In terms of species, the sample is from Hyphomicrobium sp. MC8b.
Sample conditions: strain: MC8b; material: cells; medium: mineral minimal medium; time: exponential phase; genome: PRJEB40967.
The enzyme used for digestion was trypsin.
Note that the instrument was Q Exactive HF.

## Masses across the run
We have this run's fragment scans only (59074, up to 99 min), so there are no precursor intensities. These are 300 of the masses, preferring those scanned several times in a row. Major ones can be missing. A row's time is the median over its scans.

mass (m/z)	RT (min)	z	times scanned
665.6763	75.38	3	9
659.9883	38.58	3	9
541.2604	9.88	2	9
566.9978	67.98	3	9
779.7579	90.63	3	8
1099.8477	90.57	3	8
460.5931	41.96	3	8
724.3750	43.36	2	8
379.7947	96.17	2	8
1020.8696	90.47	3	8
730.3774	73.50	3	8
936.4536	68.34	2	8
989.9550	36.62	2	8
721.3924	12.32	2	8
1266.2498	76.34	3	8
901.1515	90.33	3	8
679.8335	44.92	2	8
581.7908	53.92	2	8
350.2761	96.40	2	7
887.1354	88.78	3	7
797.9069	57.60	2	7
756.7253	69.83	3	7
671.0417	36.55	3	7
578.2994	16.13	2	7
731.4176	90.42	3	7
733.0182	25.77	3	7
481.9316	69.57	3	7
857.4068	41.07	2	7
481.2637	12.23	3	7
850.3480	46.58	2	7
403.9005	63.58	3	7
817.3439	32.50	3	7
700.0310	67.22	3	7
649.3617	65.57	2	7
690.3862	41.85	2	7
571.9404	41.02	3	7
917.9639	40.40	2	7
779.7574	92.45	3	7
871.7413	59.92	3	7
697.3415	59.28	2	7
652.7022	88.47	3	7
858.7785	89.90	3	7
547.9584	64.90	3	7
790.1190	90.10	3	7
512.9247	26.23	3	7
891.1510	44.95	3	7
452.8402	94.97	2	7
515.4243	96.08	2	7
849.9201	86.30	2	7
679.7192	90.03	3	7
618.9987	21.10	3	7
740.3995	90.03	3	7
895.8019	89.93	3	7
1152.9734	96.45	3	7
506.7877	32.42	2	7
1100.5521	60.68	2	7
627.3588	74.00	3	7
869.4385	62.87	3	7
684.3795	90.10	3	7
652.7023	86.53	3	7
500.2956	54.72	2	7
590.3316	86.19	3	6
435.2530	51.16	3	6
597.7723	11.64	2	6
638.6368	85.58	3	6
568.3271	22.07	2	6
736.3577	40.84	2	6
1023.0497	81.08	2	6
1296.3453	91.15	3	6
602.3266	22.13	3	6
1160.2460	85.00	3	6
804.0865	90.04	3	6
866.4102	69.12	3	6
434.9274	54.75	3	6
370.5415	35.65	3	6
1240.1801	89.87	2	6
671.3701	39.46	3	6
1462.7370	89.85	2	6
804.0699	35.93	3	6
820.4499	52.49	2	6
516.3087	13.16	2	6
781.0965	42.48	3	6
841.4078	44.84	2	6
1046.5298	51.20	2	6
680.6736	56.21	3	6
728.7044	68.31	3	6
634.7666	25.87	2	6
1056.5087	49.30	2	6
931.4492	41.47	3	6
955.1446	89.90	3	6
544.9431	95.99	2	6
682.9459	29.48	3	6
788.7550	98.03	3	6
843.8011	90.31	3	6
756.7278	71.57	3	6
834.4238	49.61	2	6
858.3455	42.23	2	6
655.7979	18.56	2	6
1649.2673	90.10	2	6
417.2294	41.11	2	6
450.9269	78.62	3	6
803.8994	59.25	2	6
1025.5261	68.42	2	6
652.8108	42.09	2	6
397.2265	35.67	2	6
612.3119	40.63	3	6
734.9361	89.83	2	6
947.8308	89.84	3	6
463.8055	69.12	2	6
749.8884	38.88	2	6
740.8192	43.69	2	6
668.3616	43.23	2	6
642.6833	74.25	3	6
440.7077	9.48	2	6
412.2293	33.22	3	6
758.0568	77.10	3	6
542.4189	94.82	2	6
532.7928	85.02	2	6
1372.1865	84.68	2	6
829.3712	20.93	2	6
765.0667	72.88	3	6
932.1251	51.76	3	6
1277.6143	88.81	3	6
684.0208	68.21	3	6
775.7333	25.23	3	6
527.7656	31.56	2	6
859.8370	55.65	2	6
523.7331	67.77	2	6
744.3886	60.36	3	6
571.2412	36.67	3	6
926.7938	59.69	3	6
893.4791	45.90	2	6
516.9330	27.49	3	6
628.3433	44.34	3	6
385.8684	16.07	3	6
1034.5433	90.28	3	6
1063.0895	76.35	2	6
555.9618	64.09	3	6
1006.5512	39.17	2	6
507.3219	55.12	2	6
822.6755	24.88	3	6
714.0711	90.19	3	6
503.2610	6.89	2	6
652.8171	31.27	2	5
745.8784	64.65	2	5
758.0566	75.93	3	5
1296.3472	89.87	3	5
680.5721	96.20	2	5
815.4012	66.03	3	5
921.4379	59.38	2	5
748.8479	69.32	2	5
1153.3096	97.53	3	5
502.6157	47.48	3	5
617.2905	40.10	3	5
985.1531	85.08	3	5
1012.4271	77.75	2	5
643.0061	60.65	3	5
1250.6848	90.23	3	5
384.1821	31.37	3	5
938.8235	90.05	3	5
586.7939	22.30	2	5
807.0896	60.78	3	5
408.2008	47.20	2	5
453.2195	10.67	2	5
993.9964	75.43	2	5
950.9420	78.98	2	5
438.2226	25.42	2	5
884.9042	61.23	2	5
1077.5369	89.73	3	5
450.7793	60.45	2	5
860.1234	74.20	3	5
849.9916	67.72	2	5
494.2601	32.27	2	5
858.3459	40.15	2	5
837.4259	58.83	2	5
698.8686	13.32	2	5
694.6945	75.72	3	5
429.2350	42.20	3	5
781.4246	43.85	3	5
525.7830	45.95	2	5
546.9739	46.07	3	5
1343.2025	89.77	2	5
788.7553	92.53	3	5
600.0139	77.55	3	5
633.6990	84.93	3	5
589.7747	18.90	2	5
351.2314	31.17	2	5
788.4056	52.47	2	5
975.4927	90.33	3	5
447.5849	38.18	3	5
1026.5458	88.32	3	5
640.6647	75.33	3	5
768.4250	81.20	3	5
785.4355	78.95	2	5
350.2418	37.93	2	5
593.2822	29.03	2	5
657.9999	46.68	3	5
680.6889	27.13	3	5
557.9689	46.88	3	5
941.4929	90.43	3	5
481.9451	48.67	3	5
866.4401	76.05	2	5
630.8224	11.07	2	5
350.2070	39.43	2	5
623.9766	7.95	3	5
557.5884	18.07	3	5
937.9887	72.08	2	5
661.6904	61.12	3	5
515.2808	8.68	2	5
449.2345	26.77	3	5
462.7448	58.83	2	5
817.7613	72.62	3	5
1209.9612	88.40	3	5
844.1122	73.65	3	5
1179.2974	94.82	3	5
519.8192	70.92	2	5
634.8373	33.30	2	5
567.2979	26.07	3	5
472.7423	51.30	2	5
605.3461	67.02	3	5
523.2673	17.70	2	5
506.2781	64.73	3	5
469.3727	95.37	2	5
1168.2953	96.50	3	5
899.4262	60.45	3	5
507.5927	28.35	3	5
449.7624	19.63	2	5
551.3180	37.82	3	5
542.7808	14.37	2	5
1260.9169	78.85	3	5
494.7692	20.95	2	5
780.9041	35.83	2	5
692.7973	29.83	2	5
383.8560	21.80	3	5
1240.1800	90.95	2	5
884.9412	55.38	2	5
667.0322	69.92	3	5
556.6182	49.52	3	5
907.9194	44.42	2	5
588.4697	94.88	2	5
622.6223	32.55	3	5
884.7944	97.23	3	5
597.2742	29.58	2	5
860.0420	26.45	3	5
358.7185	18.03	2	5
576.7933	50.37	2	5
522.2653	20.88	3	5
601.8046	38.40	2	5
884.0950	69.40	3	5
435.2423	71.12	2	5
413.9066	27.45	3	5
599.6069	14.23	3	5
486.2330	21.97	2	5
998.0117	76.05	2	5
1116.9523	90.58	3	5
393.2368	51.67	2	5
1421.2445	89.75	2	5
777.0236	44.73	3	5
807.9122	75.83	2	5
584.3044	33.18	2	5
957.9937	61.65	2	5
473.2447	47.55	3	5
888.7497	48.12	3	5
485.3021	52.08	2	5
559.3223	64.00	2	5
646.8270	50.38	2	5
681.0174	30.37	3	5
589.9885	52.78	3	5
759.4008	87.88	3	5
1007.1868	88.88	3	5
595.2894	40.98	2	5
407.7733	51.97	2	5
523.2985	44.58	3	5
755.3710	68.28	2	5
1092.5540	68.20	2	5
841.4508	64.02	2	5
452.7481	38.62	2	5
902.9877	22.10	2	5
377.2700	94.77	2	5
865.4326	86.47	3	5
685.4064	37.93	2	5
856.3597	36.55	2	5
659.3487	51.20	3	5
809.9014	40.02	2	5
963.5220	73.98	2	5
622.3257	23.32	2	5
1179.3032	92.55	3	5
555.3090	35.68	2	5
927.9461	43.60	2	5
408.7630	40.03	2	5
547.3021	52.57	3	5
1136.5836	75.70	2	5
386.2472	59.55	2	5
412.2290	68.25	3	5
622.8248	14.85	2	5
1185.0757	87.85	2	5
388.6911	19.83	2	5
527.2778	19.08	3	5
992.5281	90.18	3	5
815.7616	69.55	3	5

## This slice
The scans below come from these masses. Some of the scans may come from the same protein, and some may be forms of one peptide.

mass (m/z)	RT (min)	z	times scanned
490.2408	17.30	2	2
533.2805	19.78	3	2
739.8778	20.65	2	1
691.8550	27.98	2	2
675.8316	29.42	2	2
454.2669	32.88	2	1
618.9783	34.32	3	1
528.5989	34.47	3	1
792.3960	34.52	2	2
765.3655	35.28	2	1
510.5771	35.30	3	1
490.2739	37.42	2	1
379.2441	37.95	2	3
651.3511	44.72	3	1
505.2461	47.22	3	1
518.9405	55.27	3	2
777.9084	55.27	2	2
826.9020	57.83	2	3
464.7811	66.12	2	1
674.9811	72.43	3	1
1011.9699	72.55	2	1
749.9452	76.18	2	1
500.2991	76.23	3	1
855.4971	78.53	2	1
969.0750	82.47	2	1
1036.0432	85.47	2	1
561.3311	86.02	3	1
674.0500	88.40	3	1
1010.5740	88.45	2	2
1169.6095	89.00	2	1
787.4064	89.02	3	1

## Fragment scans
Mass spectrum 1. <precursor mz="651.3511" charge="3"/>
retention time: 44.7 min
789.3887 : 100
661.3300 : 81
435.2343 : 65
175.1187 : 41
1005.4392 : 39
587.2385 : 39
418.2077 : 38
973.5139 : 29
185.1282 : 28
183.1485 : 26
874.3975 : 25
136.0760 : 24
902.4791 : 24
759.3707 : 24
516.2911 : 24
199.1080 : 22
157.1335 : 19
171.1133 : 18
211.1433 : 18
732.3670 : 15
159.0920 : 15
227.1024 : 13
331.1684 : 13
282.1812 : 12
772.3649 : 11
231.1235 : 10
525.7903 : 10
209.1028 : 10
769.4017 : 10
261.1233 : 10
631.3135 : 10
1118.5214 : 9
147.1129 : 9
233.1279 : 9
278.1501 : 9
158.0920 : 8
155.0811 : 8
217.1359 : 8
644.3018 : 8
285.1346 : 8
Suggested sequence: TPAKHFSPLAIGAPEPYR, 99%
Identified fragments: {"175.1187": "y1", "435.2343": "y3", "661.3300": "y5", "331.1684": "y5²⁺", "732.3670": "y6", "789.3887": "y7", "902.4791": "y8", "973.5139": "y9", "199.1080": "b2", "769.4017": "b7", "525.7903": "b10²⁺", "158.0920": "y1-NH3", "418.2077": "y3-NH3", "644.3018": "y5-NH3", "772.3649": "y7-NH3", "171.1133": "a2", "183.1485": "int. PL-CO", "211.1433": "int. PL", "227.1024": "int. PE", "233.1279": "int. PY-CO", "261.1233": "int. PY", "282.1812": "int. PLA", "285.1346": "int. HF", "136.0760": "imm Y"}
Apparently also in the isolation window: LAIMDQDGANVR, 2+, precursor 651.83. Ions: b2 185.1282, y5 516.2911, y6 631.3135, y7 759.3707, y8 874.3975, y9 1005.4392, y10 1118.5214

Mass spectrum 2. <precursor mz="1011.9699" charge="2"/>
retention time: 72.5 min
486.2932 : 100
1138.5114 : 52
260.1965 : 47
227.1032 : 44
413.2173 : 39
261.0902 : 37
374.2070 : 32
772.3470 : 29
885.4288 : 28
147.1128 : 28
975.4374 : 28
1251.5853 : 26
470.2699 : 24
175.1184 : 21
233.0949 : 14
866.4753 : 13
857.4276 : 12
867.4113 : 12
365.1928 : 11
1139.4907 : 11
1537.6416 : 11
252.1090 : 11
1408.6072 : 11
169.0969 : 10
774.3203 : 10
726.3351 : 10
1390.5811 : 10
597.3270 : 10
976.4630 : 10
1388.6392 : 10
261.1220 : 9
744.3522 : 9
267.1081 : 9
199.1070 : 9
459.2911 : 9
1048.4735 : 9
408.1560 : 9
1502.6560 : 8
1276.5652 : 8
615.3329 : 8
Suggested sequence: EMFLNHLYGGMDEPELK, 99%
Identified fragments: {"147.1128": "y1", "260.1965": "y2", "486.2932": "y4", "615.3329": "y5", "975.4374": "y9", "1138.5114": "y10", "1251.5853": "y11", "1388.6392": "y12", "261.0902": "b2", "408.1560": "b3", "772.3470": "b6", "885.4288": "b7", "1048.4735": "b8", "1408.6072": "b12", "1537.6416": "b13", "597.3270": "y5-H2O", "867.4113": "b7-H2O", "1276.5652": "b11-NH3", "1390.5811": "b12-H2O", "233.0949": "a2", "744.3522": "a6", "857.4276": "a7", "199.1070": "int. EP-CO", "227.1032": "int. EP", "252.1090": "int. NH", "365.1928": "int. LNH"}

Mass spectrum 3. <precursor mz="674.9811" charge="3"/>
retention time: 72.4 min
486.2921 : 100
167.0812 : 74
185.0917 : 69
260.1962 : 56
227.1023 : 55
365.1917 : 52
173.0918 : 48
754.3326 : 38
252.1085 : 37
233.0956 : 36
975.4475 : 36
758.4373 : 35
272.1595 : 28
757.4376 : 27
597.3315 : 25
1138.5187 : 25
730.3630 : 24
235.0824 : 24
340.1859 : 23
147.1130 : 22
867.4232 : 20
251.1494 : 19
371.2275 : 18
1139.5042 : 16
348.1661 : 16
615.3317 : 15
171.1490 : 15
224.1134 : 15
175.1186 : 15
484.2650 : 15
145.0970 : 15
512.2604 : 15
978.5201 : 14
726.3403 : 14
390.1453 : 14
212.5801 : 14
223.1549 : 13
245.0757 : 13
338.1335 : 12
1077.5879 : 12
Same neutral mass as scan 2, at another charge and at about the same time. Shared peaks include scan 2's y1, y2, y4, y5, y9 and y10.
Suggested sequence: EMFLNHLYGGMDEPELK, 90%
Identified fragments: {"147.1130": "y1", "260.1962": "y2", "486.2921": "y4", "615.3317": "y5", "730.3630": "y6", "975.4475": "y9", "1138.5187": "y10", "371.2275": "y3-H2O", "597.3315": "y5-H2O", "390.1453": "b3-H2O", "754.3326": "b6-H2O", "867.4232": "b7-H2O", "233.0956": "a2", "340.1859": "int. PEL", "365.1917": "int. LNH", "512.2604": "int. FLNH"}

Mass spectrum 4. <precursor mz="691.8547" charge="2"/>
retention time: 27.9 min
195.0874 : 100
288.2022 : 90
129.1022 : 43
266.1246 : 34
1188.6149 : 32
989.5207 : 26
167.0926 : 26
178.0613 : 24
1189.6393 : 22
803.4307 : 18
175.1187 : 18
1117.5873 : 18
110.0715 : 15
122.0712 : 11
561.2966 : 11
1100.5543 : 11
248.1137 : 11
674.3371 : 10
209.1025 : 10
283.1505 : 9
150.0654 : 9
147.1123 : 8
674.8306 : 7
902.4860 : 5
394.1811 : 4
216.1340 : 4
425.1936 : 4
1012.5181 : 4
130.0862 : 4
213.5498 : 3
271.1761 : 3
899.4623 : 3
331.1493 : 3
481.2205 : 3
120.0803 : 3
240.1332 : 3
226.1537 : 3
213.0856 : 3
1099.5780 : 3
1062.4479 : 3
Suggested sequence: GHAQSVIETGDLR, 99%
Identified fragments: {"175.1187": "y1", "288.2022": "y2", "561.2966": "y5", "803.4307": "y7", "902.4860": "y8", "989.5207": "y9", "1117.5873": "y10", "1188.6149": "y11", "195.0874": "b2", "266.1246": "b3", "394.1811": "b4", "481.2205": "b5", "271.1761": "y2-NH3", "1099.5780": "y10-H2O", "1100.5543": "y10-NH3", "248.1137": "b3-H2O", "167.0926": "a2", "209.1025": "int. HA", "110.0715": "imm H"}

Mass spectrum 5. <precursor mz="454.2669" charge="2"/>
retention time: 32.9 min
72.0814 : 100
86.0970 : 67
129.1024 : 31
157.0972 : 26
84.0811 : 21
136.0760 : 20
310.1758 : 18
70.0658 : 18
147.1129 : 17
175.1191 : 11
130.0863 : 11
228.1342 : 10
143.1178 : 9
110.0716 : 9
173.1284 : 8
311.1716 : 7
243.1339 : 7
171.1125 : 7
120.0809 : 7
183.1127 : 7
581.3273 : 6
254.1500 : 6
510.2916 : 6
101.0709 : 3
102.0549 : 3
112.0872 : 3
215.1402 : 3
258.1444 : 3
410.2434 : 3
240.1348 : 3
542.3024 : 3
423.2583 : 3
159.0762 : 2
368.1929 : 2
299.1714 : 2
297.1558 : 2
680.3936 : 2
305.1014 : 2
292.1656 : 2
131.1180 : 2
Suggested sequence: VGAVASIYK, 99%
Identified fragments: {"147.1129": "y1", "310.1758": "y2", "423.2583": "y3", "510.2916": "y4", "581.3273": "y5", "680.3936": "y6", "157.0972": "b2", "228.1342": "b3", "130.0863": "y1-NH3", "292.1656": "y2-H2O", "129.1024": "a2", "143.1178": "int. AV-CO", "159.0762": "int. AS", "171.1125": "int. AV", "240.1348": "int. VAS-H2O", "258.1444": "int. VAS", "299.1714": "int. GAVA", "72.0814": "imm V", "84.0811": "imm K-NH3", "86.0970": "imm L/I", "136.0760": "imm Y"}

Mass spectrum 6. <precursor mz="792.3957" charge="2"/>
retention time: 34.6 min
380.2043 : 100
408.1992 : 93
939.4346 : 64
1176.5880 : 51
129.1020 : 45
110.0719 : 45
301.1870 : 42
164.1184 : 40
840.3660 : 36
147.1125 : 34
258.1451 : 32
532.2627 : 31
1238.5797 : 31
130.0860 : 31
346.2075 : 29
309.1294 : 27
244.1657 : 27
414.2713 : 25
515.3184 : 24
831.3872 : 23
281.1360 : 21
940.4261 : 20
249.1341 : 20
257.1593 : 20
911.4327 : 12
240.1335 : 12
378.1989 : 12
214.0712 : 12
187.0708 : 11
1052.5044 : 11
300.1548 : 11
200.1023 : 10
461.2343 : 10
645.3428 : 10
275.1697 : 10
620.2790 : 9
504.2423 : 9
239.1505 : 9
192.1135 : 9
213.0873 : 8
Suggested sequence: VGGGHPDYGVLADAQK, 99%
Identified fragments: {"147.1125": "y1", "275.1697": "y2", "346.2075": "y3", "461.2343": "y4", "1176.5880": "y11", "408.1992": "b5", "620.2790": "b7", "840.3660": "b9", "939.4346": "b10", "1052.5044": "b11", "1238.5797": "b13", "130.0860": "y1-NH3", "257.1593": "y2-H2O", "258.1451": "y2-NH3", "129.1020": "a2", "380.2043": "a5", "911.4327": "a10", "187.0708": "int. AD", "200.1023": "int. AQ", "213.0873": "int. PD", "300.1548": "int. LAD", "309.1294": "int. GGGH", "110.0719": "imm H"}

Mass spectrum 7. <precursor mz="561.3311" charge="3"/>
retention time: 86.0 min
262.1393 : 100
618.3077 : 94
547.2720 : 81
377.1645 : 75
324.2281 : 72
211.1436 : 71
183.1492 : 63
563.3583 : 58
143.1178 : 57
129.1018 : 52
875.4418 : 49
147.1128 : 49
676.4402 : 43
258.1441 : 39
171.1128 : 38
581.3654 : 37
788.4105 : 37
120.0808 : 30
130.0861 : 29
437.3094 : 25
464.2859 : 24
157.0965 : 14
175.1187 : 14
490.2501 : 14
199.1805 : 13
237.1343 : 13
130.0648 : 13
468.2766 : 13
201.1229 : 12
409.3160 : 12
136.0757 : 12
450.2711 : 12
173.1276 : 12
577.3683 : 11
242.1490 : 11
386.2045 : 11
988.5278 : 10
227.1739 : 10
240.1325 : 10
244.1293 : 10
Suggested sequence: VGTPILILSGLAGIDDK, 99%
Identified fragments: {"147.1128": "y1", "262.1393": "y2", "377.1645": "y3", "490.2501": "y4", "547.2720": "y5", "618.3077": "y6", "788.4105": "y8", "875.4418": "y9", "988.5278": "y10", "157.0965": "b2", "258.1441": "b3", "468.2766": "b5", "581.3654": "b6", "130.0861": "y1-NH3", "244.1293": "y2-H2O", "240.1325": "b3-H2O", "450.2711": "b5-H2O", "563.3583": "b6-H2O", "676.4402": "b7-H2O", "129.1018": "a2", "143.1178": "int. GL-CO", "171.1128": "int. GL", "173.1276": "int. LS-CO", "183.1492": "int. PI-CO", "199.1805": "int. IL-CO", "201.1229": "int. LS", "211.1436": "int. PI", "227.1739": "int. IL", "242.1490": "int. GLA", "324.2281": "int. PIL", "437.3094": "int. PILI"}

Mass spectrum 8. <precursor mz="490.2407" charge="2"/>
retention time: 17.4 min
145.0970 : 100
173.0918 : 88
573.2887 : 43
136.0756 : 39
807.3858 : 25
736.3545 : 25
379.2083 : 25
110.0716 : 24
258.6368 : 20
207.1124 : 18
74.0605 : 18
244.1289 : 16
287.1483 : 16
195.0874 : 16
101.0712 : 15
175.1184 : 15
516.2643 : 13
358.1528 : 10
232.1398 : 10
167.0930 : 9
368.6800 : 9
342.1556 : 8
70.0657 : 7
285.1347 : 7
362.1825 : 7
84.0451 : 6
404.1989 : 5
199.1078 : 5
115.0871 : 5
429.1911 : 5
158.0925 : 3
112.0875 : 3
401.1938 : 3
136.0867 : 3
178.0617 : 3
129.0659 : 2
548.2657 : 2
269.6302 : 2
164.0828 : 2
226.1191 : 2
Suggested sequence: none found

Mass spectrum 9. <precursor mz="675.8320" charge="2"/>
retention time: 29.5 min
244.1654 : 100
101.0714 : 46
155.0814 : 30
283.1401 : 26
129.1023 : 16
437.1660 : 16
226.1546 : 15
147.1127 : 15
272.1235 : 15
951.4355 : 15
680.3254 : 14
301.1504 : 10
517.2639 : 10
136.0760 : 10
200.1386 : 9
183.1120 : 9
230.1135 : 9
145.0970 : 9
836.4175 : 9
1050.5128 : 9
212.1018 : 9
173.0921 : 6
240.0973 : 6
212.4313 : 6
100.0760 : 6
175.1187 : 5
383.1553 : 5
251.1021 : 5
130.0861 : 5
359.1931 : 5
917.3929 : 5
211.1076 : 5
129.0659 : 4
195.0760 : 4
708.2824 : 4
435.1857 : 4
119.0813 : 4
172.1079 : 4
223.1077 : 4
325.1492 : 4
Suggested sequence: ATQVDGVYSADPK, 99%
Identified fragments: {"147.1127": "y1", "244.1654": "y2", "359.1931": "y3", "517.2639": "y5", "680.3254": "y6", "836.4175": "y8", "951.4355": "y9", "1050.5128": "y10", "173.0921": "b2", "301.1504": "b3", "129.1023": "y1-H2O", "130.0861": "y1-NH3", "226.1546": "y2-H2O", "155.0814": "b2-H2O", "283.1401": "b3-H2O", "145.0970": "a2", "212.1018": "int. TQ-H2O", "223.1077": "int. YS-CO", "230.1135": "int. TQ", "251.1021": "int. YS", "272.1235": "int. VDG", "435.1857": "int. DGVY", "437.1660": "int. YSAD", "101.0714": "imm Q", "136.0760": "imm Y"}

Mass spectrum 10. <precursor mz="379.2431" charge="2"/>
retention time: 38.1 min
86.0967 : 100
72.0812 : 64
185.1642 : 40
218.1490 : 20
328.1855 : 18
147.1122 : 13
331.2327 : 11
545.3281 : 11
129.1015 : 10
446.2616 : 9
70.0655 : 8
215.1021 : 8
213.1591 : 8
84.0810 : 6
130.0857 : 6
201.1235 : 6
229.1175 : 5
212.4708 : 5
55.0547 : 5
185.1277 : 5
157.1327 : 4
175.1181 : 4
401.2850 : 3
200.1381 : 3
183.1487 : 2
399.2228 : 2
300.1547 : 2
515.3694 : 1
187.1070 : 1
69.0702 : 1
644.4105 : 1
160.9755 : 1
Suggested sequence: VIVDLAK, 98%
Identified fragments: {"147.1122": "y1", "218.1490": "y2", "331.2327": "y3", "446.2616": "y4", "545.3281": "y5", "213.1591": "b2", "129.1015": "y1-H2O", "130.0857": "y1-NH3", "200.1381": "y2-H2O", "201.1235": "y2-NH3", "185.1642": "a2", "157.1327": "int. LA-CO", "185.1277": "int. LA", "187.1070": "int. VD-CO", "215.1021": "int. VD", "229.1175": "int. DL", "300.1547": "int. DLA", "328.1855": "int. IVD", "399.2228": "int. VDLA", "72.0812": "imm V", "84.0810": "imm K-NH3", "86.0967": "imm L/I"}

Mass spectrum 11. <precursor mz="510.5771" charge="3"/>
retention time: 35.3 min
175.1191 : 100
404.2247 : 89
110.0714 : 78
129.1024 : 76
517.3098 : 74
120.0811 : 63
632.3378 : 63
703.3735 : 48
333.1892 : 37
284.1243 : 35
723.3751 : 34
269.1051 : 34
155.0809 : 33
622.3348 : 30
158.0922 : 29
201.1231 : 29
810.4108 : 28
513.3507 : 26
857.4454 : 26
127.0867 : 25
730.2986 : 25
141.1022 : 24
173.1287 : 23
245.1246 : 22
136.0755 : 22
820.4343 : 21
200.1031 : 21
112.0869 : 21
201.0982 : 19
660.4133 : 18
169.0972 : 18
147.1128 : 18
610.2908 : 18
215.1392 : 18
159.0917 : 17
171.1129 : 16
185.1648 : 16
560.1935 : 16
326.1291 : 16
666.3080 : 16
Suggested sequence: MHGM(+15.99)SLGPADLAASR, 98%
Identified fragments: {"175.1191": "y1", "333.1892": "y3", "404.2247": "y4", "517.3098": "y5", "632.3378": "y6", "703.3735": "y7", "857.4454": "y9", "269.1051": "b2", "326.1291": "b3", "560.1935": "b5", "730.2986": "b7", "158.0922": "y1-NH3", "245.1246": "y2-NH3", "127.0867": "int. GP-CO", "141.1022": "int. PA-CO", "155.0809": "int. GP", "169.0972": "int. PA", "171.1129": "int. LG", "173.1287": "int. SL-CO", "201.1231": "int. SL", "284.1243": "int. PAD", "110.0714": "imm H", "112.0869": "imm R-NH3"}

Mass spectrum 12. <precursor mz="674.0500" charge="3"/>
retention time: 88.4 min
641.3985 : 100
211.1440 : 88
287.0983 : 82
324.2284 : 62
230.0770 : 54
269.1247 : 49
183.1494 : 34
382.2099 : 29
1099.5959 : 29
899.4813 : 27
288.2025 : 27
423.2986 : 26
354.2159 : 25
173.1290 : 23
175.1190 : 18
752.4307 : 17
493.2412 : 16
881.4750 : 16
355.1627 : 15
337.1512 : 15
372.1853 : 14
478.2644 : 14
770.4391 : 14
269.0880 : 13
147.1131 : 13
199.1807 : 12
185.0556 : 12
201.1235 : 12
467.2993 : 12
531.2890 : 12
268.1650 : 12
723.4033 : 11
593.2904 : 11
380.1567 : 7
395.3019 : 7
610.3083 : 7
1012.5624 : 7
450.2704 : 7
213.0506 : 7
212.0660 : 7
Suggested sequence: DNGLPLIVVSIEEPGNLLK, 99%
Identified fragments: {"147.1131": "y1", "641.3985": "y6", "770.4391": "y7", "899.4813": "y8", "1012.5624": "y9", "1099.5959": "y10", "230.0770": "b2", "287.0983": "b3", "723.4033": "b7", "752.4307": "y7-H2O", "881.4750": "y8-H2O", "212.0660": "b2-H2O", "213.0506": "b2-NH3", "269.0880": "b3-H2O", "593.2904": "b6-NH3", "173.1290": "int. SI-CO", "183.1494": "int. LP-CO", "201.1235": "int. SI", "211.1440": "int. LP", "268.1650": "int. GLP", "269.1247": "int. PGN", "324.2284": "int. LPL", "382.2099": "int. NGLP", "423.2986": "int. PLIV"}

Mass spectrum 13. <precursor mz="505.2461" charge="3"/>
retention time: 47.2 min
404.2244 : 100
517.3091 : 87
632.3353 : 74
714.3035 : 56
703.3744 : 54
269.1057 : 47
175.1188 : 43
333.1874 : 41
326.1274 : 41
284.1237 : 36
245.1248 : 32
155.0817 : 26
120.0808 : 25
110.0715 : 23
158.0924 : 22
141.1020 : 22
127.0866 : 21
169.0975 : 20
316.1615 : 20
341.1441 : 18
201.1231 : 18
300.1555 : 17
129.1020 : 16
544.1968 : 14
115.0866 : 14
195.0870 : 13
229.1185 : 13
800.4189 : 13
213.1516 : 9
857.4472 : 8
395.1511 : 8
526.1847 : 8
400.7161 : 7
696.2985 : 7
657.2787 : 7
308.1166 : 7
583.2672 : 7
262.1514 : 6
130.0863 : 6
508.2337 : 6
Relative to scan 11, the neutral mass is about 15.99 Da lighter. The peaks in common include that scan's b3, y1, y3, y4, y5, y6, y7 and y9. Shifted by that mass: that scan's b5 to 544.1968, b7 to 714.3035.
Suggested sequence: MHGMSLGPADLAASR, 99%
Identified fragments: {"175.1188": "y1", "262.1514": "y2", "333.1874": "y3", "404.2244": "y4", "517.3091": "y5", "632.3353": "y6", "703.3744": "y7", "800.4189": "y8", "400.7161": "y8²⁺", "857.4472": "y9", "269.1057": "b2", "326.1274": "b3", "544.1968": "b5", "657.2787": "b6", "714.3035": "b7", "158.0924": "y1-NH3", "245.1248": "y2-NH3", "316.1615": "y3-NH3", "308.1166": "b3-H2O", "526.1847": "b5-H2O", "696.2985": "b7-H2O", "127.0866": "int. GP-CO", "141.1020": "int. PA-CO", "155.0817": "int. GP", "169.0975": "int. PA", "195.0870": "int. HG", "201.1231": "int. SL", "229.1185": "int. DL", "284.1237": "int. PAD", "300.1555": "int. ADL", "341.1441": "int. GPAD", "110.0715": "imm H"}

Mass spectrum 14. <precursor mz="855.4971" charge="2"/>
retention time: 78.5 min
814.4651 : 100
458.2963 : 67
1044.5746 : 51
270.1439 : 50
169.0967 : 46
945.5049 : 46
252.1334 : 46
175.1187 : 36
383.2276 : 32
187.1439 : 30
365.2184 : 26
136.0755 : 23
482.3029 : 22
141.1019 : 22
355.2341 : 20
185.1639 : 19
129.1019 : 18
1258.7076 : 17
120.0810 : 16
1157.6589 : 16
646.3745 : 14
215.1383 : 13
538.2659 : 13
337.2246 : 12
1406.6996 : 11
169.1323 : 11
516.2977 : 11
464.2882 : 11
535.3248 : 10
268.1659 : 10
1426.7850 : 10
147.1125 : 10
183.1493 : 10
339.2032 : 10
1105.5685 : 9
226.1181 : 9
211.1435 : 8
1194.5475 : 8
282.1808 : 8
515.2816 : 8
Suggested sequence: LGIPATIVMPASTPTIK, 99%
Identified fragments: {"147.1125": "y1", "458.2963": "y4", "646.3745": "y6", "814.4651": "y8", "945.5049": "y9", "1044.5746": "y10", "1157.6589": "y11", "1258.7076": "y12", "1426.7850": "y14", "129.1019": "y1-H2O", "535.3248": "b6-H2O", "252.1334": "int. PAT-H2O", "268.1659": "int. GIP", "270.1439": "int. PAT", "282.1808": "int. IPA", "339.2032": "int. GIPA", "383.2276": "int. IPAT"}

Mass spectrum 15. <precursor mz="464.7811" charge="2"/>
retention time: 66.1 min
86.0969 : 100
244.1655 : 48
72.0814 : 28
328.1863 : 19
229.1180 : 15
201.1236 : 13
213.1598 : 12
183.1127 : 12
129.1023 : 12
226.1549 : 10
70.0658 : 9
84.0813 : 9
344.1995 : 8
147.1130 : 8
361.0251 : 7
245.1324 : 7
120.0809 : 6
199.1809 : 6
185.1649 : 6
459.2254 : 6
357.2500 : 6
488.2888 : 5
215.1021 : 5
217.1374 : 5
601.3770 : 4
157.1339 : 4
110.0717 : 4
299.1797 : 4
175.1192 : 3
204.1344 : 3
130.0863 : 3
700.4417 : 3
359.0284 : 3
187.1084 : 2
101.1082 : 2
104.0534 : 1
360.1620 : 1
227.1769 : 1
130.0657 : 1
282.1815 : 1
Suggested sequence: LDVIMLPK, 99%
Identified fragments: {"147.1130": "y1", "244.1655": "y2", "357.2500": "y3", "488.2888": "y4", "601.3770": "y5", "700.4417": "y6", "229.1180": "b2", "328.1863": "b3", "129.1023": "y1-H2O", "130.0863": "y1-NH3", "226.1549": "y2-H2O", "201.1236": "a2", "185.1649": "int. VI-CO", "187.1084": "int. DV-CO", "213.1598": "int. VI", "215.1021": "int. DV", "217.1374": "int. IM-CO", "245.1324": "int. IM", "344.1995": "int. VIM", "459.2254": "int. DVIM", "70.0658": "imm P", "72.0814": "imm V", "84.0813": "imm K-NH3", "86.0969": "imm L/I", "101.1082": "imm K", "104.0534": "imm M"}

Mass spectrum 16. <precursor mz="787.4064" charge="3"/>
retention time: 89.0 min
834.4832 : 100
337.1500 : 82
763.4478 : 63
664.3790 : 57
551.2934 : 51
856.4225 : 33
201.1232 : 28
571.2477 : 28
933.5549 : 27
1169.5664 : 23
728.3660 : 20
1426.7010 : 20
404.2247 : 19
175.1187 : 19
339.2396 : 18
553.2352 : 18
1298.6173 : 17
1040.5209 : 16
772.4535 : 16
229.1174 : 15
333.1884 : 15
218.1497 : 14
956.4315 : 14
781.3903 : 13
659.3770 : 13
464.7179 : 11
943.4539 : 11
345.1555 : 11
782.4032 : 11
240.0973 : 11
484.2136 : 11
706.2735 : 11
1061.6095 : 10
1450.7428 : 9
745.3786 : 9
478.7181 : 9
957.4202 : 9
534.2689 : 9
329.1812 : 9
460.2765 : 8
Suggested sequence: no confident match

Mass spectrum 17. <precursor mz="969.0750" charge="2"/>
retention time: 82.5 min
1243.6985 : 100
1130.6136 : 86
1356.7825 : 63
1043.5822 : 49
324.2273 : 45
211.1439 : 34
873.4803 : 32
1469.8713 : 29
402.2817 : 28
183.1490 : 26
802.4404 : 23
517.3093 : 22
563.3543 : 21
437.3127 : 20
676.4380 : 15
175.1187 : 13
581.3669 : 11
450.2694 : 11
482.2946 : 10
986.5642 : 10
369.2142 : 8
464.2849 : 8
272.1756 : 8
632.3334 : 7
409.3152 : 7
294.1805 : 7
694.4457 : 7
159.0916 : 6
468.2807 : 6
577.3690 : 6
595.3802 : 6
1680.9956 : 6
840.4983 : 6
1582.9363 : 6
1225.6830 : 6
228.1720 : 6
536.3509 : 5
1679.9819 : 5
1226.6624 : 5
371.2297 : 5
Against scan 7, the neutral mass is about 255.16 Da heavier. Recurring here: scan 7's b5 and b6. Shifted by that mass: that scan's y1 to 402.2817 (y3 here), y2 to 517.3093 (y4 here), y3 to 632.3334 (y5 here), y5 to 802.4404 (y7 here), y6 to 873.4803 (y8 here).
Suggested sequence: VGTPILILSGLAGIDDKVR, 99%
Identified fragments: {"175.1187": "y1", "402.2817": "y3", "517.3093": "y4", "632.3334": "y5", "802.4404": "y7", "873.4803": "y8", "986.5642": "y9", "1043.5822": "y10", "1130.6136": "y11", "1243.6985": "y12", "1356.7825": "y13", "1469.8713": "y14", "1582.9363": "y15", "1679.9819": "y16", "840.4983": "y16²⁺", "468.2807": "b5", "581.3669": "b6", "694.4457": "b7", "1225.6830": "y12-H2O", "1226.6624": "y12-NH3", "450.2694": "b5-H2O", "563.3543": "b6-H2O", "676.4380": "b7-H2O", "183.1490": "int. PI-CO", "211.1439": "int. PI", "228.1720": "int. KV", "324.2273": "int. PIL", "369.2142": "int. GTPI", "371.2297": "int. ILSG", "437.3127": "int. PILI", "1680.9956": "y16 13C"}

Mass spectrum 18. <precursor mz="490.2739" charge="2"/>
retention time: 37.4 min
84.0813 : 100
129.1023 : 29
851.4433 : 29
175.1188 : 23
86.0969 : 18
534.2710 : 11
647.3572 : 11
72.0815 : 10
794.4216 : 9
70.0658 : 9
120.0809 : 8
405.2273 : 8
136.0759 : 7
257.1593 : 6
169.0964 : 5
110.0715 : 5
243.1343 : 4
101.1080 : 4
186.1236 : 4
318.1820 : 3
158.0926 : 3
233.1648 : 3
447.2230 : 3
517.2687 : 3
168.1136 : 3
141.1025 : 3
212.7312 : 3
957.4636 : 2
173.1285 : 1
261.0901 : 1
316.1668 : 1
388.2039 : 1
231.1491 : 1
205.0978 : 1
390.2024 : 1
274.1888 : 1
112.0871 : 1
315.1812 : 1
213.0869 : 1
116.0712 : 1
Suggested sequence: KGFIQ(+0.98)MVR, 99%
Identified fragments: {"175.1188": "y1", "274.1888": "y2", "405.2273": "y3", "534.2710": "y4", "647.3572": "y5", "794.4216": "y6", "851.4433": "y7", "186.1236": "b2", "158.0926": "y1-NH3", "257.1593": "y2-NH3", "388.2039": "y3-NH3", "168.1136": "b2-H2O", "169.0964": "b2-NH3", "315.1812": "b3-H2O", "316.1668": "b3-NH3", "101.1080": "a1", "205.0978": "int. GF", "243.1343": "int. IQ(+0.98)", "261.0901": "int. Q(+0.98)M", "318.1820": "int. GFI", "390.2024": "int. FIQ(+0.98)", "447.2230": "int. GFIQ(+0.98)", "72.0815": "imm V", "84.0813": "imm K-NH3", "86.0969": "imm L/I", "112.0871": "imm R-NH3", "120.0809": "imm F"}

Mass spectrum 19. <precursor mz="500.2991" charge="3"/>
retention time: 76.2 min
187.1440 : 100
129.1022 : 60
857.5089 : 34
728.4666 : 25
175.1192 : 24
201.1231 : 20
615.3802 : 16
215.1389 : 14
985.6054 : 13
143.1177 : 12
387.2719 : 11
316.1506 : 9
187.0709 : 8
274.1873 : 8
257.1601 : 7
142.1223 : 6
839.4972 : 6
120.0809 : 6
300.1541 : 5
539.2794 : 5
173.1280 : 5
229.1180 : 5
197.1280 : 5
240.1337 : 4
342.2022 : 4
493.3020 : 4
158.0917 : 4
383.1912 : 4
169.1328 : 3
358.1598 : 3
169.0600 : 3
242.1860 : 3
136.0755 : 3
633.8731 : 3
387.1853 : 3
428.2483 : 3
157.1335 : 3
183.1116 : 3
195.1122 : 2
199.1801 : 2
Suggested sequence: TLEGLKEIDLLVR, 99%
Identified fragments: {"175.1192": "y1", "274.1873": "y2", "387.2719": "y3", "615.3802": "y5", "728.4666": "y6", "857.5089": "y7", "985.6054": "y8", "493.3020": "y8²⁺", "215.1389": "b2", "158.0917": "y1-NH3", "257.1601": "y2-NH3", "839.4972": "y7-H2O", "633.8731": "y11-H2O²⁺", "197.1280": "b2-H2O", "383.1912": "b4-H2O", "187.1440": "a2", "169.0600": "int. EG-H2O", "187.0709": "int. EG", "201.1231": "int. ID-CO", "229.1180": "int. ID", "242.1860": "int. LK", "300.1541": "int. LEG", "342.2022": "int. IDL", "358.1598": "int. EID", "428.2483": "int. EGLK"}

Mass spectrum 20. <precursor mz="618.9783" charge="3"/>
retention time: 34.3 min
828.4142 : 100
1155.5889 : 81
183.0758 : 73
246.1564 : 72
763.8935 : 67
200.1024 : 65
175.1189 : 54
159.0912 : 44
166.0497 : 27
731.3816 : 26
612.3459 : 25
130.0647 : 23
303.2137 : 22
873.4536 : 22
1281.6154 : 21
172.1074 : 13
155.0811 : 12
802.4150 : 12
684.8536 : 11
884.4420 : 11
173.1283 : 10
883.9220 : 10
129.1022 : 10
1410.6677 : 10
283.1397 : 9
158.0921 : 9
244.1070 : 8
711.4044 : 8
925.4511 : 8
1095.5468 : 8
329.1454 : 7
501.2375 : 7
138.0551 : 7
Suggested sequence: AQEGTGRPGQAALGWEAR, 99%
Identified fragments: {"175.1189": "y1", "246.1564": "y2", "731.3816": "y6", "802.4150": "y7", "873.4536": "y8", "1155.5889": "y11", "684.8536": "y13²⁺", "763.8935": "y15²⁺", "828.4142": "y16²⁺", "200.1024": "b2", "329.1454": "b3", "158.0921": "y1-NH3", "883.9220": "y17-NH3²⁺", "183.0758": "b2-NH3", "172.1074": "a2", "155.0811": "int. PG", "244.1070": "int. GW", "283.1397": "int. PGQ", "159.0912": "imm W"}

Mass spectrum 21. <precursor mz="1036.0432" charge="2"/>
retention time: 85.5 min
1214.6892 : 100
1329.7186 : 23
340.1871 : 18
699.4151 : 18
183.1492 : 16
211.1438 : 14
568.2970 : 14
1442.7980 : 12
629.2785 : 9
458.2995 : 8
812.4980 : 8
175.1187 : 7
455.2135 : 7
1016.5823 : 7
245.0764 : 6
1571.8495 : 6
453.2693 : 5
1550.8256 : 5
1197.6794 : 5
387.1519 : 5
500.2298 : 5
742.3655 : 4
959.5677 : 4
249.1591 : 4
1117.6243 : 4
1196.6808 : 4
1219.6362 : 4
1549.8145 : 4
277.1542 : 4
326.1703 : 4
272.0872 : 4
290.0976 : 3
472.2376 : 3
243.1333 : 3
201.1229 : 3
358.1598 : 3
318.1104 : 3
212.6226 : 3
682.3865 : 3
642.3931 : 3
Suggested sequence: SSDPLELDPTGFIGPSGLLR, 99%
Identified fragments: {"175.1187": "y1", "642.3931": "y6", "699.4151": "y7", "812.4980": "y8", "959.5677": "y9", "1016.5823": "y10", "1117.6243": "y11", "1214.6892": "y12", "1329.7186": "y13", "1442.7980": "y14", "1571.8495": "y15", "290.0976": "b3", "387.1519": "b4", "500.2298": "b5", "629.2785": "b6", "742.3655": "b7", "682.3865": "y7-NH3", "1196.6808": "y12-H2O", "272.0872": "b3-H2O", "472.2376": "a5", "183.1492": "int. PL-CO", "211.1438": "int. PL", "243.1333": "int. LE", "326.1703": "int. DPL", "340.1871": "int. PLE", "358.1598": "int. ELD", "453.2693": "int. PLEL", "455.2135": "int. DPLE", "568.2970": "int. PLELD", "1197.6794": "y12-H2O 13C"}

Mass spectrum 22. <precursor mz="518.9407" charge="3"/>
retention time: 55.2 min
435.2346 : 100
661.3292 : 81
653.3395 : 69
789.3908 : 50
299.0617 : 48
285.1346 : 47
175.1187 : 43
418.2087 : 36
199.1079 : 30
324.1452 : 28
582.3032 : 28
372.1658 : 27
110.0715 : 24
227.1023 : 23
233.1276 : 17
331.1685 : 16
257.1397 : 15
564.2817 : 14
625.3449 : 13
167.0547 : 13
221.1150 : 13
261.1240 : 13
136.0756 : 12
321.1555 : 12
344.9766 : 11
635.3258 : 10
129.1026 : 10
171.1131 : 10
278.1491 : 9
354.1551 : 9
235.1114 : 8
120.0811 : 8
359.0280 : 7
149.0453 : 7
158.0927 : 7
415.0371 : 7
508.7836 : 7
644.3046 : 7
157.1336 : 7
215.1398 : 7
Against scan 1, the neutral mass is about 397.23 Da lighter. Shared peaks include scan 1's y1, y3, y5, y5²⁺ and y7. Moved by the same mass: scan 1's b7 to 372.1658 (b3 here).
Suggested sequence: HFSPLAIGAPEPYR, 99%
Identified fragments: {"175.1187": "y1", "435.2346": "y3", "564.2817": "y4", "661.3292": "y5", "331.1685": "y5²⁺", "789.3908": "y7", "285.1346": "b2", "372.1658": "b3", "235.1114": "b4²⁺", "582.3032": "b5", "653.3395": "b6", "158.0927": "y1-NH3", "321.1555": "y2-NH3", "418.2087": "y3-NH3", "644.3046": "y5-NH3", "354.1551": "b3-H2O", "635.3258": "b6-H2O", "257.1397": "a2", "625.3449": "a6", "171.1131": "int. IG", "199.1079": "int. PE-CO", "227.1023": "int. PE", "233.1276": "int. PY-CO", "261.1240": "int. PY", "110.0715": "imm H", "120.0811": "imm F", "136.0756": "imm Y"}

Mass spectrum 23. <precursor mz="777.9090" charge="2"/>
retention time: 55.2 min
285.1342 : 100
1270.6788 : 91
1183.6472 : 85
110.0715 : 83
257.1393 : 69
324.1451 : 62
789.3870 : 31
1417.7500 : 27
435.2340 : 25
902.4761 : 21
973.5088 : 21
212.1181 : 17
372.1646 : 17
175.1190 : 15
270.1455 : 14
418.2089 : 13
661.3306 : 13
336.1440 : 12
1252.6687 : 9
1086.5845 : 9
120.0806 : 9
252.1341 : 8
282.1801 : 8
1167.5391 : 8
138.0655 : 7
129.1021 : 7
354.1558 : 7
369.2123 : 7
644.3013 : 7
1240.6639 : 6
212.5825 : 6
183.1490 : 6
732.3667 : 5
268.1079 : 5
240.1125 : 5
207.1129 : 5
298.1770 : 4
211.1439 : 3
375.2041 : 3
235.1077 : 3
Same neutral mass as scan 22, in a different charge state and at about the same time. Recurring here: scan 22's b2, b3, y1, y3, y5 and y7.
Suggested sequence: HFSPLAIGAPEPYR, 99%
Identified fragments: {"175.1190": "y1", "435.2340": "y3", "661.3306": "y5", "732.3667": "y6", "789.3870": "y7", "902.4761": "y8", "973.5088": "y9", "1086.5845": "y10", "1183.6472": "y11", "1270.6788": "y12", "1417.7500": "y13", "285.1342": "b2", "372.1646": "b3", "418.2089": "y3-NH3", "644.3013": "y5-NH3", "1252.6687": "y12-H2O", "354.1558": "b3-H2O", "257.1393": "a2", "183.1490": "int. PL-CO", "207.1129": "int. FS-CO", "211.1439": "int. PL", "235.1077": "int. FS", "282.1801": "int. PLA", "298.1770": "int. SPL", "369.2123": "int. SPLA", "110.0715": "imm H", "120.0806": "imm F"}

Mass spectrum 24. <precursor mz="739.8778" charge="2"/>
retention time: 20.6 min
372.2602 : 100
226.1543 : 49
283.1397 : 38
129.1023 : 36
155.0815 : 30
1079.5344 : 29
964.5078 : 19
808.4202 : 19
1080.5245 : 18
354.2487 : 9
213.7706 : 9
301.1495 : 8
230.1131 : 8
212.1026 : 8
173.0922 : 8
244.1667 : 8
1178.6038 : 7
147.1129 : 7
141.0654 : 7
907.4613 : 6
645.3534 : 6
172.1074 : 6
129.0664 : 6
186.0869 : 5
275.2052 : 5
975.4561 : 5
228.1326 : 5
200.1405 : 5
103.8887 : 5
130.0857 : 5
Compared with scan 9, the neutral mass is about 128.09 Da heavier. Recurring here: scan 9's b2, b3 and y1. Moved by the same mass: that scan's y2 to 372.2602 (y3 here), y5 to 645.3534 (y6 here), y6 to 808.4202 (y7 here), y8 to 964.5078 (y9 here), y9 to 1079.5344 (y10 here).
Suggested sequence: ATQVDGVYSADPKK, 99%
Identified fragments: {"147.1129": "y1", "275.2052": "y2", "372.2602": "y3", "645.3534": "y6", "808.4202": "y7", "964.5078": "y9", "1079.5344": "y10", "1178.6038": "y11", "173.0922": "b2", "301.1495": "b3", "129.1023": "y1-H2O", "130.0857": "y1-NH3", "354.2487": "y3-H2O", "155.0815": "b2-H2O", "283.1397": "b3-H2O", "200.1405": "int. QV-CO", "212.1026": "int. TQ-H2O", "226.1543": "int. PK", "228.1326": "int. QV", "230.1131": "int. TQ"}

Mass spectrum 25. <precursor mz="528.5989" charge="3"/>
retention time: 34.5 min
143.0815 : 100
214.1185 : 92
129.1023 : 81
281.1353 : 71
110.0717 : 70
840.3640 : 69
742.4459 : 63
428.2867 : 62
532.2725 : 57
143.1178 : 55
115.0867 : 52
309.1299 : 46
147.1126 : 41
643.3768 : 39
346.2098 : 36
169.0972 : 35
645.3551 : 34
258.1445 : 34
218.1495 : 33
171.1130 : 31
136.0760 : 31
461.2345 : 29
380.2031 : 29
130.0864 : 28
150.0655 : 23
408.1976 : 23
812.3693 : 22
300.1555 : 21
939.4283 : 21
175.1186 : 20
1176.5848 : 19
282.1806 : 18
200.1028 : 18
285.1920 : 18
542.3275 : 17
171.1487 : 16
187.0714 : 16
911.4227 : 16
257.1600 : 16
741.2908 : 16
Same neutral mass as scan 6, in a different charge state and at about the same time. Recurring here: scan 6's b5, b9, b10, y1, y3, y4 and y11.
Suggested sequence: VGGGHPDYGVLADAQK, 99%
Identified fragments: {"147.1126": "y1", "346.2098": "y3", "461.2345": "y4", "532.2725": "y5", "645.3551": "y6", "1176.5848": "y11", "214.1185": "b3", "408.1976": "b5", "840.3640": "b9", "939.4283": "b10", "130.0864": "y1-NH3", "257.1600": "y2-H2O", "258.1445": "y2-NH3", "129.1023": "a2", "380.2031": "a5", "812.3693": "a9", "187.0714": "int. AD", "200.1028": "int. AQ", "300.1555": "int. LAD", "309.1299": "int. GGGH", "110.0717": "imm H", "136.0760": "imm Y"}

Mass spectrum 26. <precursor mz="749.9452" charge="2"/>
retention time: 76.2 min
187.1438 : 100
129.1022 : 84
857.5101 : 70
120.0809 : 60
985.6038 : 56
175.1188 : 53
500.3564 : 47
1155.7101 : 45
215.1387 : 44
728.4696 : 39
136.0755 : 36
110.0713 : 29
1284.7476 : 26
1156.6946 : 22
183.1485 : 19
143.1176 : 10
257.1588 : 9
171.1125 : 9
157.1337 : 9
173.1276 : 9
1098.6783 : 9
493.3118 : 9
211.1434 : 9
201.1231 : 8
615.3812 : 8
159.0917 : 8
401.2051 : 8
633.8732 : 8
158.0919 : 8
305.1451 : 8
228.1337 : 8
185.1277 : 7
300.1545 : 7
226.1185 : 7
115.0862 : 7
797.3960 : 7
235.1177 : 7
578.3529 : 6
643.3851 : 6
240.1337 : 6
Same neutral mass as scan 19, at another charge and at about the same time. Shared peaks include that scan's b2, y1, y5, y6, y7, y8 and y8²⁺.
Suggested sequence: TLEGLKEIDLLVR, 99%
Identified fragments: {"175.1188": "y1", "500.3564": "y4", "615.3812": "y5", "728.4696": "y6", "857.5101": "y7", "985.6038": "y8", "493.3118": "y8²⁺", "1098.6783": "y9", "1155.7101": "y10", "578.3529": "y10²⁺", "1284.7476": "y11", "215.1387": "b2", "401.2051": "b4", "158.0919": "y1-NH3", "257.1588": "y2-NH3", "633.8732": "y11-H2O²⁺", "187.1438": "a2", "143.1176": "int. GL-CO", "171.1125": "int. GL", "300.1545": "int. LEG"}

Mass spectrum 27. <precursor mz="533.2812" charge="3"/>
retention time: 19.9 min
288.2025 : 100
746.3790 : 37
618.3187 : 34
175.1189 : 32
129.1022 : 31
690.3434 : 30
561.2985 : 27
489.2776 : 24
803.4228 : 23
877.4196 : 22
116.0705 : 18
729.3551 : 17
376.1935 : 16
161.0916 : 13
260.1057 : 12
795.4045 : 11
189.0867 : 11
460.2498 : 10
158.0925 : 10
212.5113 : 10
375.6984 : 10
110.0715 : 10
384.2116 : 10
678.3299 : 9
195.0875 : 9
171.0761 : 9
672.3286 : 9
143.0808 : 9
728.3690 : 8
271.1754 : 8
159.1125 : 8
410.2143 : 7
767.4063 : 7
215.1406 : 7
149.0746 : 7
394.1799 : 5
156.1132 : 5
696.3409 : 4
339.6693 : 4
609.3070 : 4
Compared with scan 4, this peptide measures about 215.13 Da heavier. Shared peaks include scan 4's y1, y2, y5 and y7. Shifted by that mass: that scan's b2 to 410.2143 (b4 here), b4 to 609.3070 (b6 here), b5 to 696.3409 (b7 here).
Suggested sequence: SKGHAQSVIETGDLR, 99%
Identified fragments: {"175.1189": "y1", "288.2025": "y2", "460.2498": "y4", "561.2985": "y5", "690.3434": "y6", "803.4228": "y7", "410.2143": "b4", "609.3070": "b6", "696.3409": "b7", "795.4045": "b8", "158.0925": "y1-NH3", "271.1754": "y2-NH3", "672.3286": "y6-H2O", "678.3299": "b7-H2O", "339.6693": "b7-H2O²⁺", "195.0875": "int. GH", "394.1799": "int. GHAQ", "110.0715": "imm H"}

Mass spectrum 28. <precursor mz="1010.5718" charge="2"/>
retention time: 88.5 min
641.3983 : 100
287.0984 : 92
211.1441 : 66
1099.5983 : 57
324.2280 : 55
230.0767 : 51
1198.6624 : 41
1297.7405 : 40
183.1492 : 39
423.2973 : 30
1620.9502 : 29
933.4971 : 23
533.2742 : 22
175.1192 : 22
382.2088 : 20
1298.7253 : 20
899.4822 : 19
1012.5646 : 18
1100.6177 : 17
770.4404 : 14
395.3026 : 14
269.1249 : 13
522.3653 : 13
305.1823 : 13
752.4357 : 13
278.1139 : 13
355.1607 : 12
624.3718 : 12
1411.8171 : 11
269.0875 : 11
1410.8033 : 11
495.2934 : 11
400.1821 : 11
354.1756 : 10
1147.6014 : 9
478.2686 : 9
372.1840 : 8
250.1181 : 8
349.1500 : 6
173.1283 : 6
Same neutral mass as scan 12, in a different charge state and at about the same time. The peaks in common include scan 12's b2, b3, y6, y7, y8, y9 and y10.
Suggested sequence: DNGLPLIVVSIEEPGNLLK, 99%
Identified fragments: {"641.3983": "y6", "770.4404": "y7", "899.4822": "y8", "1012.5646": "y9", "1099.5983": "y10", "1198.6624": "y11", "1297.7405": "y12", "1620.9502": "y15", "230.0767": "b2", "287.0984": "b3", "400.1821": "b4", "624.3718": "y6-NH3", "752.4357": "y7-H2O", "269.0875": "b3-H2O", "183.1492": "int. LP-CO", "211.1441": "int. LP", "269.1249": "int. PGN", "324.2280": "int. LPL", "382.2088": "int. NGLP", "423.2973": "int. PLIV", "495.2934": "int. PGNLL", "522.3653": "int. PLIVV"}

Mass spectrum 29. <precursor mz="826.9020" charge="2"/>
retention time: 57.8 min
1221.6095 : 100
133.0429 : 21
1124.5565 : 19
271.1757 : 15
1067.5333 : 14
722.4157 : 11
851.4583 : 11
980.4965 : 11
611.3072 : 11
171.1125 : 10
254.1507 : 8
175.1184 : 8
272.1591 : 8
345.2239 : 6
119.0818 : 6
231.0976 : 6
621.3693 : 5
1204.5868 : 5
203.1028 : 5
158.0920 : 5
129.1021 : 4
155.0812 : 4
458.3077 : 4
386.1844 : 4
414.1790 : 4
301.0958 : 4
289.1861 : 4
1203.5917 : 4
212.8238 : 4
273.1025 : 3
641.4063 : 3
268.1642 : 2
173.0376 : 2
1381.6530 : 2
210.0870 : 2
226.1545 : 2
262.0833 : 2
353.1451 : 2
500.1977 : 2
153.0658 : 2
Suggested sequence: no reliable match

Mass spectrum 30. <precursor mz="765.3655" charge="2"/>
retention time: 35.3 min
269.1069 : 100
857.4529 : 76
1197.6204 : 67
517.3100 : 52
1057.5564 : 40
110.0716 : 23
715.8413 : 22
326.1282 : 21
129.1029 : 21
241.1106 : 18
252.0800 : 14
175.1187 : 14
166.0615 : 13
The same neutral mass as scan 11, in a different charge state and at about the same time. Shared peaks include that scan's b2, b3, y1, y5 and y9.
Suggested sequence: MHGM(+15.99)SLGPADLAASR, 90%
Identified fragments: {"175.1187": "y1", "517.3100": "y5", "857.4529": "y9", "1057.5564": "y11", "269.1069": "b2", "326.1282": "b3", "1197.6204": "y13-CH4SO", "241.1106": "a2", "110.0716": "imm H"}

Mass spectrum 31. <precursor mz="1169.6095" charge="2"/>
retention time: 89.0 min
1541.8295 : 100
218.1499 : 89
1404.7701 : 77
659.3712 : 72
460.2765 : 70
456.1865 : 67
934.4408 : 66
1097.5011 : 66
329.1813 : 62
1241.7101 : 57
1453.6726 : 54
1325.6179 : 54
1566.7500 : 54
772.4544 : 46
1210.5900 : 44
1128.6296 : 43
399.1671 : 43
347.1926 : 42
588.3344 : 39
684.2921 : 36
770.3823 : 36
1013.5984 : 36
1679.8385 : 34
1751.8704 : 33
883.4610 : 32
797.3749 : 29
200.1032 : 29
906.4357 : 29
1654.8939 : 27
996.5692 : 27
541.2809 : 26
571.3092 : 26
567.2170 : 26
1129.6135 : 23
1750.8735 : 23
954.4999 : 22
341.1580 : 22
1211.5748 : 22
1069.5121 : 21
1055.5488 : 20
Suggested sequence: VEGPWDIHYLDQLLAQLEAK, 99%
Identified fragments: {"218.1499": "y2", "347.1926": "y3", "460.2765": "y4", "588.3344": "y5", "659.3712": "y6", "772.4544": "y7", "1013.5984": "y9", "1128.6296": "y10", "1241.7101": "y11", "1404.7701": "y12", "1541.8295": "y13", "1055.5488": "y18²⁺", "684.2921": "b6", "797.3749": "b7", "934.4408": "b8", "1097.5011": "b9", "1210.5900": "b10", "1325.6179": "b11", "1453.6726": "b12", "1566.7500": "b13", "1679.8385": "b14", "1750.8735": "b15", "329.1813": "y3-H2O", "571.3092": "y5-NH3", "996.5692": "y9-NH3", "1069.5121": "a9", "200.1032": "int. AQ", "341.1580": "int. GPW", "399.1671": "int. PWD", "456.1865": "int. GPWD", "1751.8704": "b15 13C"}

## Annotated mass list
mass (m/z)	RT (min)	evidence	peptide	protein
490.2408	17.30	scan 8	unknown	-
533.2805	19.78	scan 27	SKGHAQSVIETGDLR	Cell cycle response regulator CtrA (A0A1I7MYV6)
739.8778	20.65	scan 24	ATQVDGVYSADPKK	pyrH
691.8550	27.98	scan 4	GHAQSVIETGDLR	Cell cycle response regulator CtrA (A0A1I7MYV6)
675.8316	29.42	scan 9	ATQVDGVYSADPK	pyrH
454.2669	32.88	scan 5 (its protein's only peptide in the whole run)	VGAVASIYK	Ceramide glucosyltransferase (A0A1I7NGG9) (rests on one peptide)
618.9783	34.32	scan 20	AQEGTGRPGQAALGWEAR	Uncharacterized conserved protein, circularly permuted ATPgrasp superfamily (A0A1I7NS95)
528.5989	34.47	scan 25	VGGGHPDYGVLADAQK	a variant or close relative of HpcH/HpaI aldolase (N0BB05)
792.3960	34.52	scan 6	VGGGHPDYGVLADAQK	a variant or close relative of HpcH/HpaI aldolase (N0BB05)
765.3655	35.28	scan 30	MHGM(+15.99)SLGPADLAASR	HpcH/HpaI aldolase (N0BB05)
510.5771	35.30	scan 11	MHGM(+15.99)SLGPADLAASR	HpcH/HpaI aldolase (N0BB05)
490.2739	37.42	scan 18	KGFIQ(+0.98)MVR	a variant or close relative of HpcH/HpaI aldolase (N0BB05)
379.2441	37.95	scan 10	VIVDLAK	HpcH/HpaI aldolase (N0BB05)
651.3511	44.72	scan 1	TPAKHFSPLAIGAPEPYR	HpcH/HpaI aldolase (N0BB05)
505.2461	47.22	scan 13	MHGMSLGPADLAASR	HpcH/HpaI aldolase (N0BB05)
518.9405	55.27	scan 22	HFSPLAIGAPEPYR	HpcH/HpaI aldolase (N0BB05)
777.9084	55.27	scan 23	HFSPLAIGAPEPYR	HpcH/HpaI aldolase (N0BB05)
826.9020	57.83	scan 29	unknown	-
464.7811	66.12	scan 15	LDVIMLPK	a variant or close relative of HpcH/HpaI aldolase (N0BB05)
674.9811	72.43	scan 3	EMFLNHLYGGMDEPELK	Cell cycle response regulator CtrA (A0A1I7MYV6)
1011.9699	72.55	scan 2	EMFLNHLYGGMDEPELK	Cell cycle response regulator CtrA (A0A1I7MYV6)
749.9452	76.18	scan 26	TLEGLKEIDLLVR	Uncharacterized conserved protein, circularly permuted ATPgrasp superfamily (A0A1I7NS95)
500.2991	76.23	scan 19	TLEGLKEIDLLVR	Uncharacterized conserved protein, circularly permuted ATPgrasp superfamily (A0A1I7NS95)
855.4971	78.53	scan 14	LGIPATIVMPASTPTIK	-
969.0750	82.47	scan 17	VGTPILILSGLAGIDDKVR	Cell cycle response regulator CtrA (A0A1I7MYV6)
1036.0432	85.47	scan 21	SSDPLELDPTGFIGPSGLLR	Uncharacterized conserved protein, circularly permuted ATPgrasp superfamily (A0A1I7NS95)
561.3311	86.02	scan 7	VGTPILILSGLAGIDDK	Cell cycle response regulator CtrA (A0A1I7MYV6)
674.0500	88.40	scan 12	DNGLPLIVVSIEEPGNLLK	pyrH
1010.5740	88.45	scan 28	DNGLPLIVVSIEEPGNLLK	pyrH
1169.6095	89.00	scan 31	VEGPWDIHYLDQLLAQLEAK	HpcH/HpaI aldolase (N0BB05)
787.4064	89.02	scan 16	unknown	-

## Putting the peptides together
- Scans 1, 6, 10, 11, 13, 15, 18, 22, 23, 25, 30 and 31: 8 peptides of HpcH/HpaI aldolase (HYPDE_30183, N0BB05, Hyphomicrobium denitrificans) or of its close relatives.
- Scans 2, 3, 4, 7, 17 and 27: 5 peptides of Cell cycle response regulator CtrA (SAMN04488557_0803, A0A1I7MYV6, Hyphomicrobium facile). These scans cover residues 71-89, 119-133 and 172-188 of its 232 residues.
- Scans 9, 12, 24 and 28: 3 peptides of Uridylate kinase (pyrH, N0B1X8, Hyphomicrobium denitrificans). These scans cover residues 165-178 and 211-229 of its 244 residues.
- Scans 19, 20, 21 and 26: 3 peptides of Uncharacterized conserved protein, circularly permuted ATPgrasp superfamily (SAMN04488557_3178, A0A1I7NS95, Hyphomicrobium facile). These scans cover residues 278-290, 296-315 and 385-402 of its 855 residues.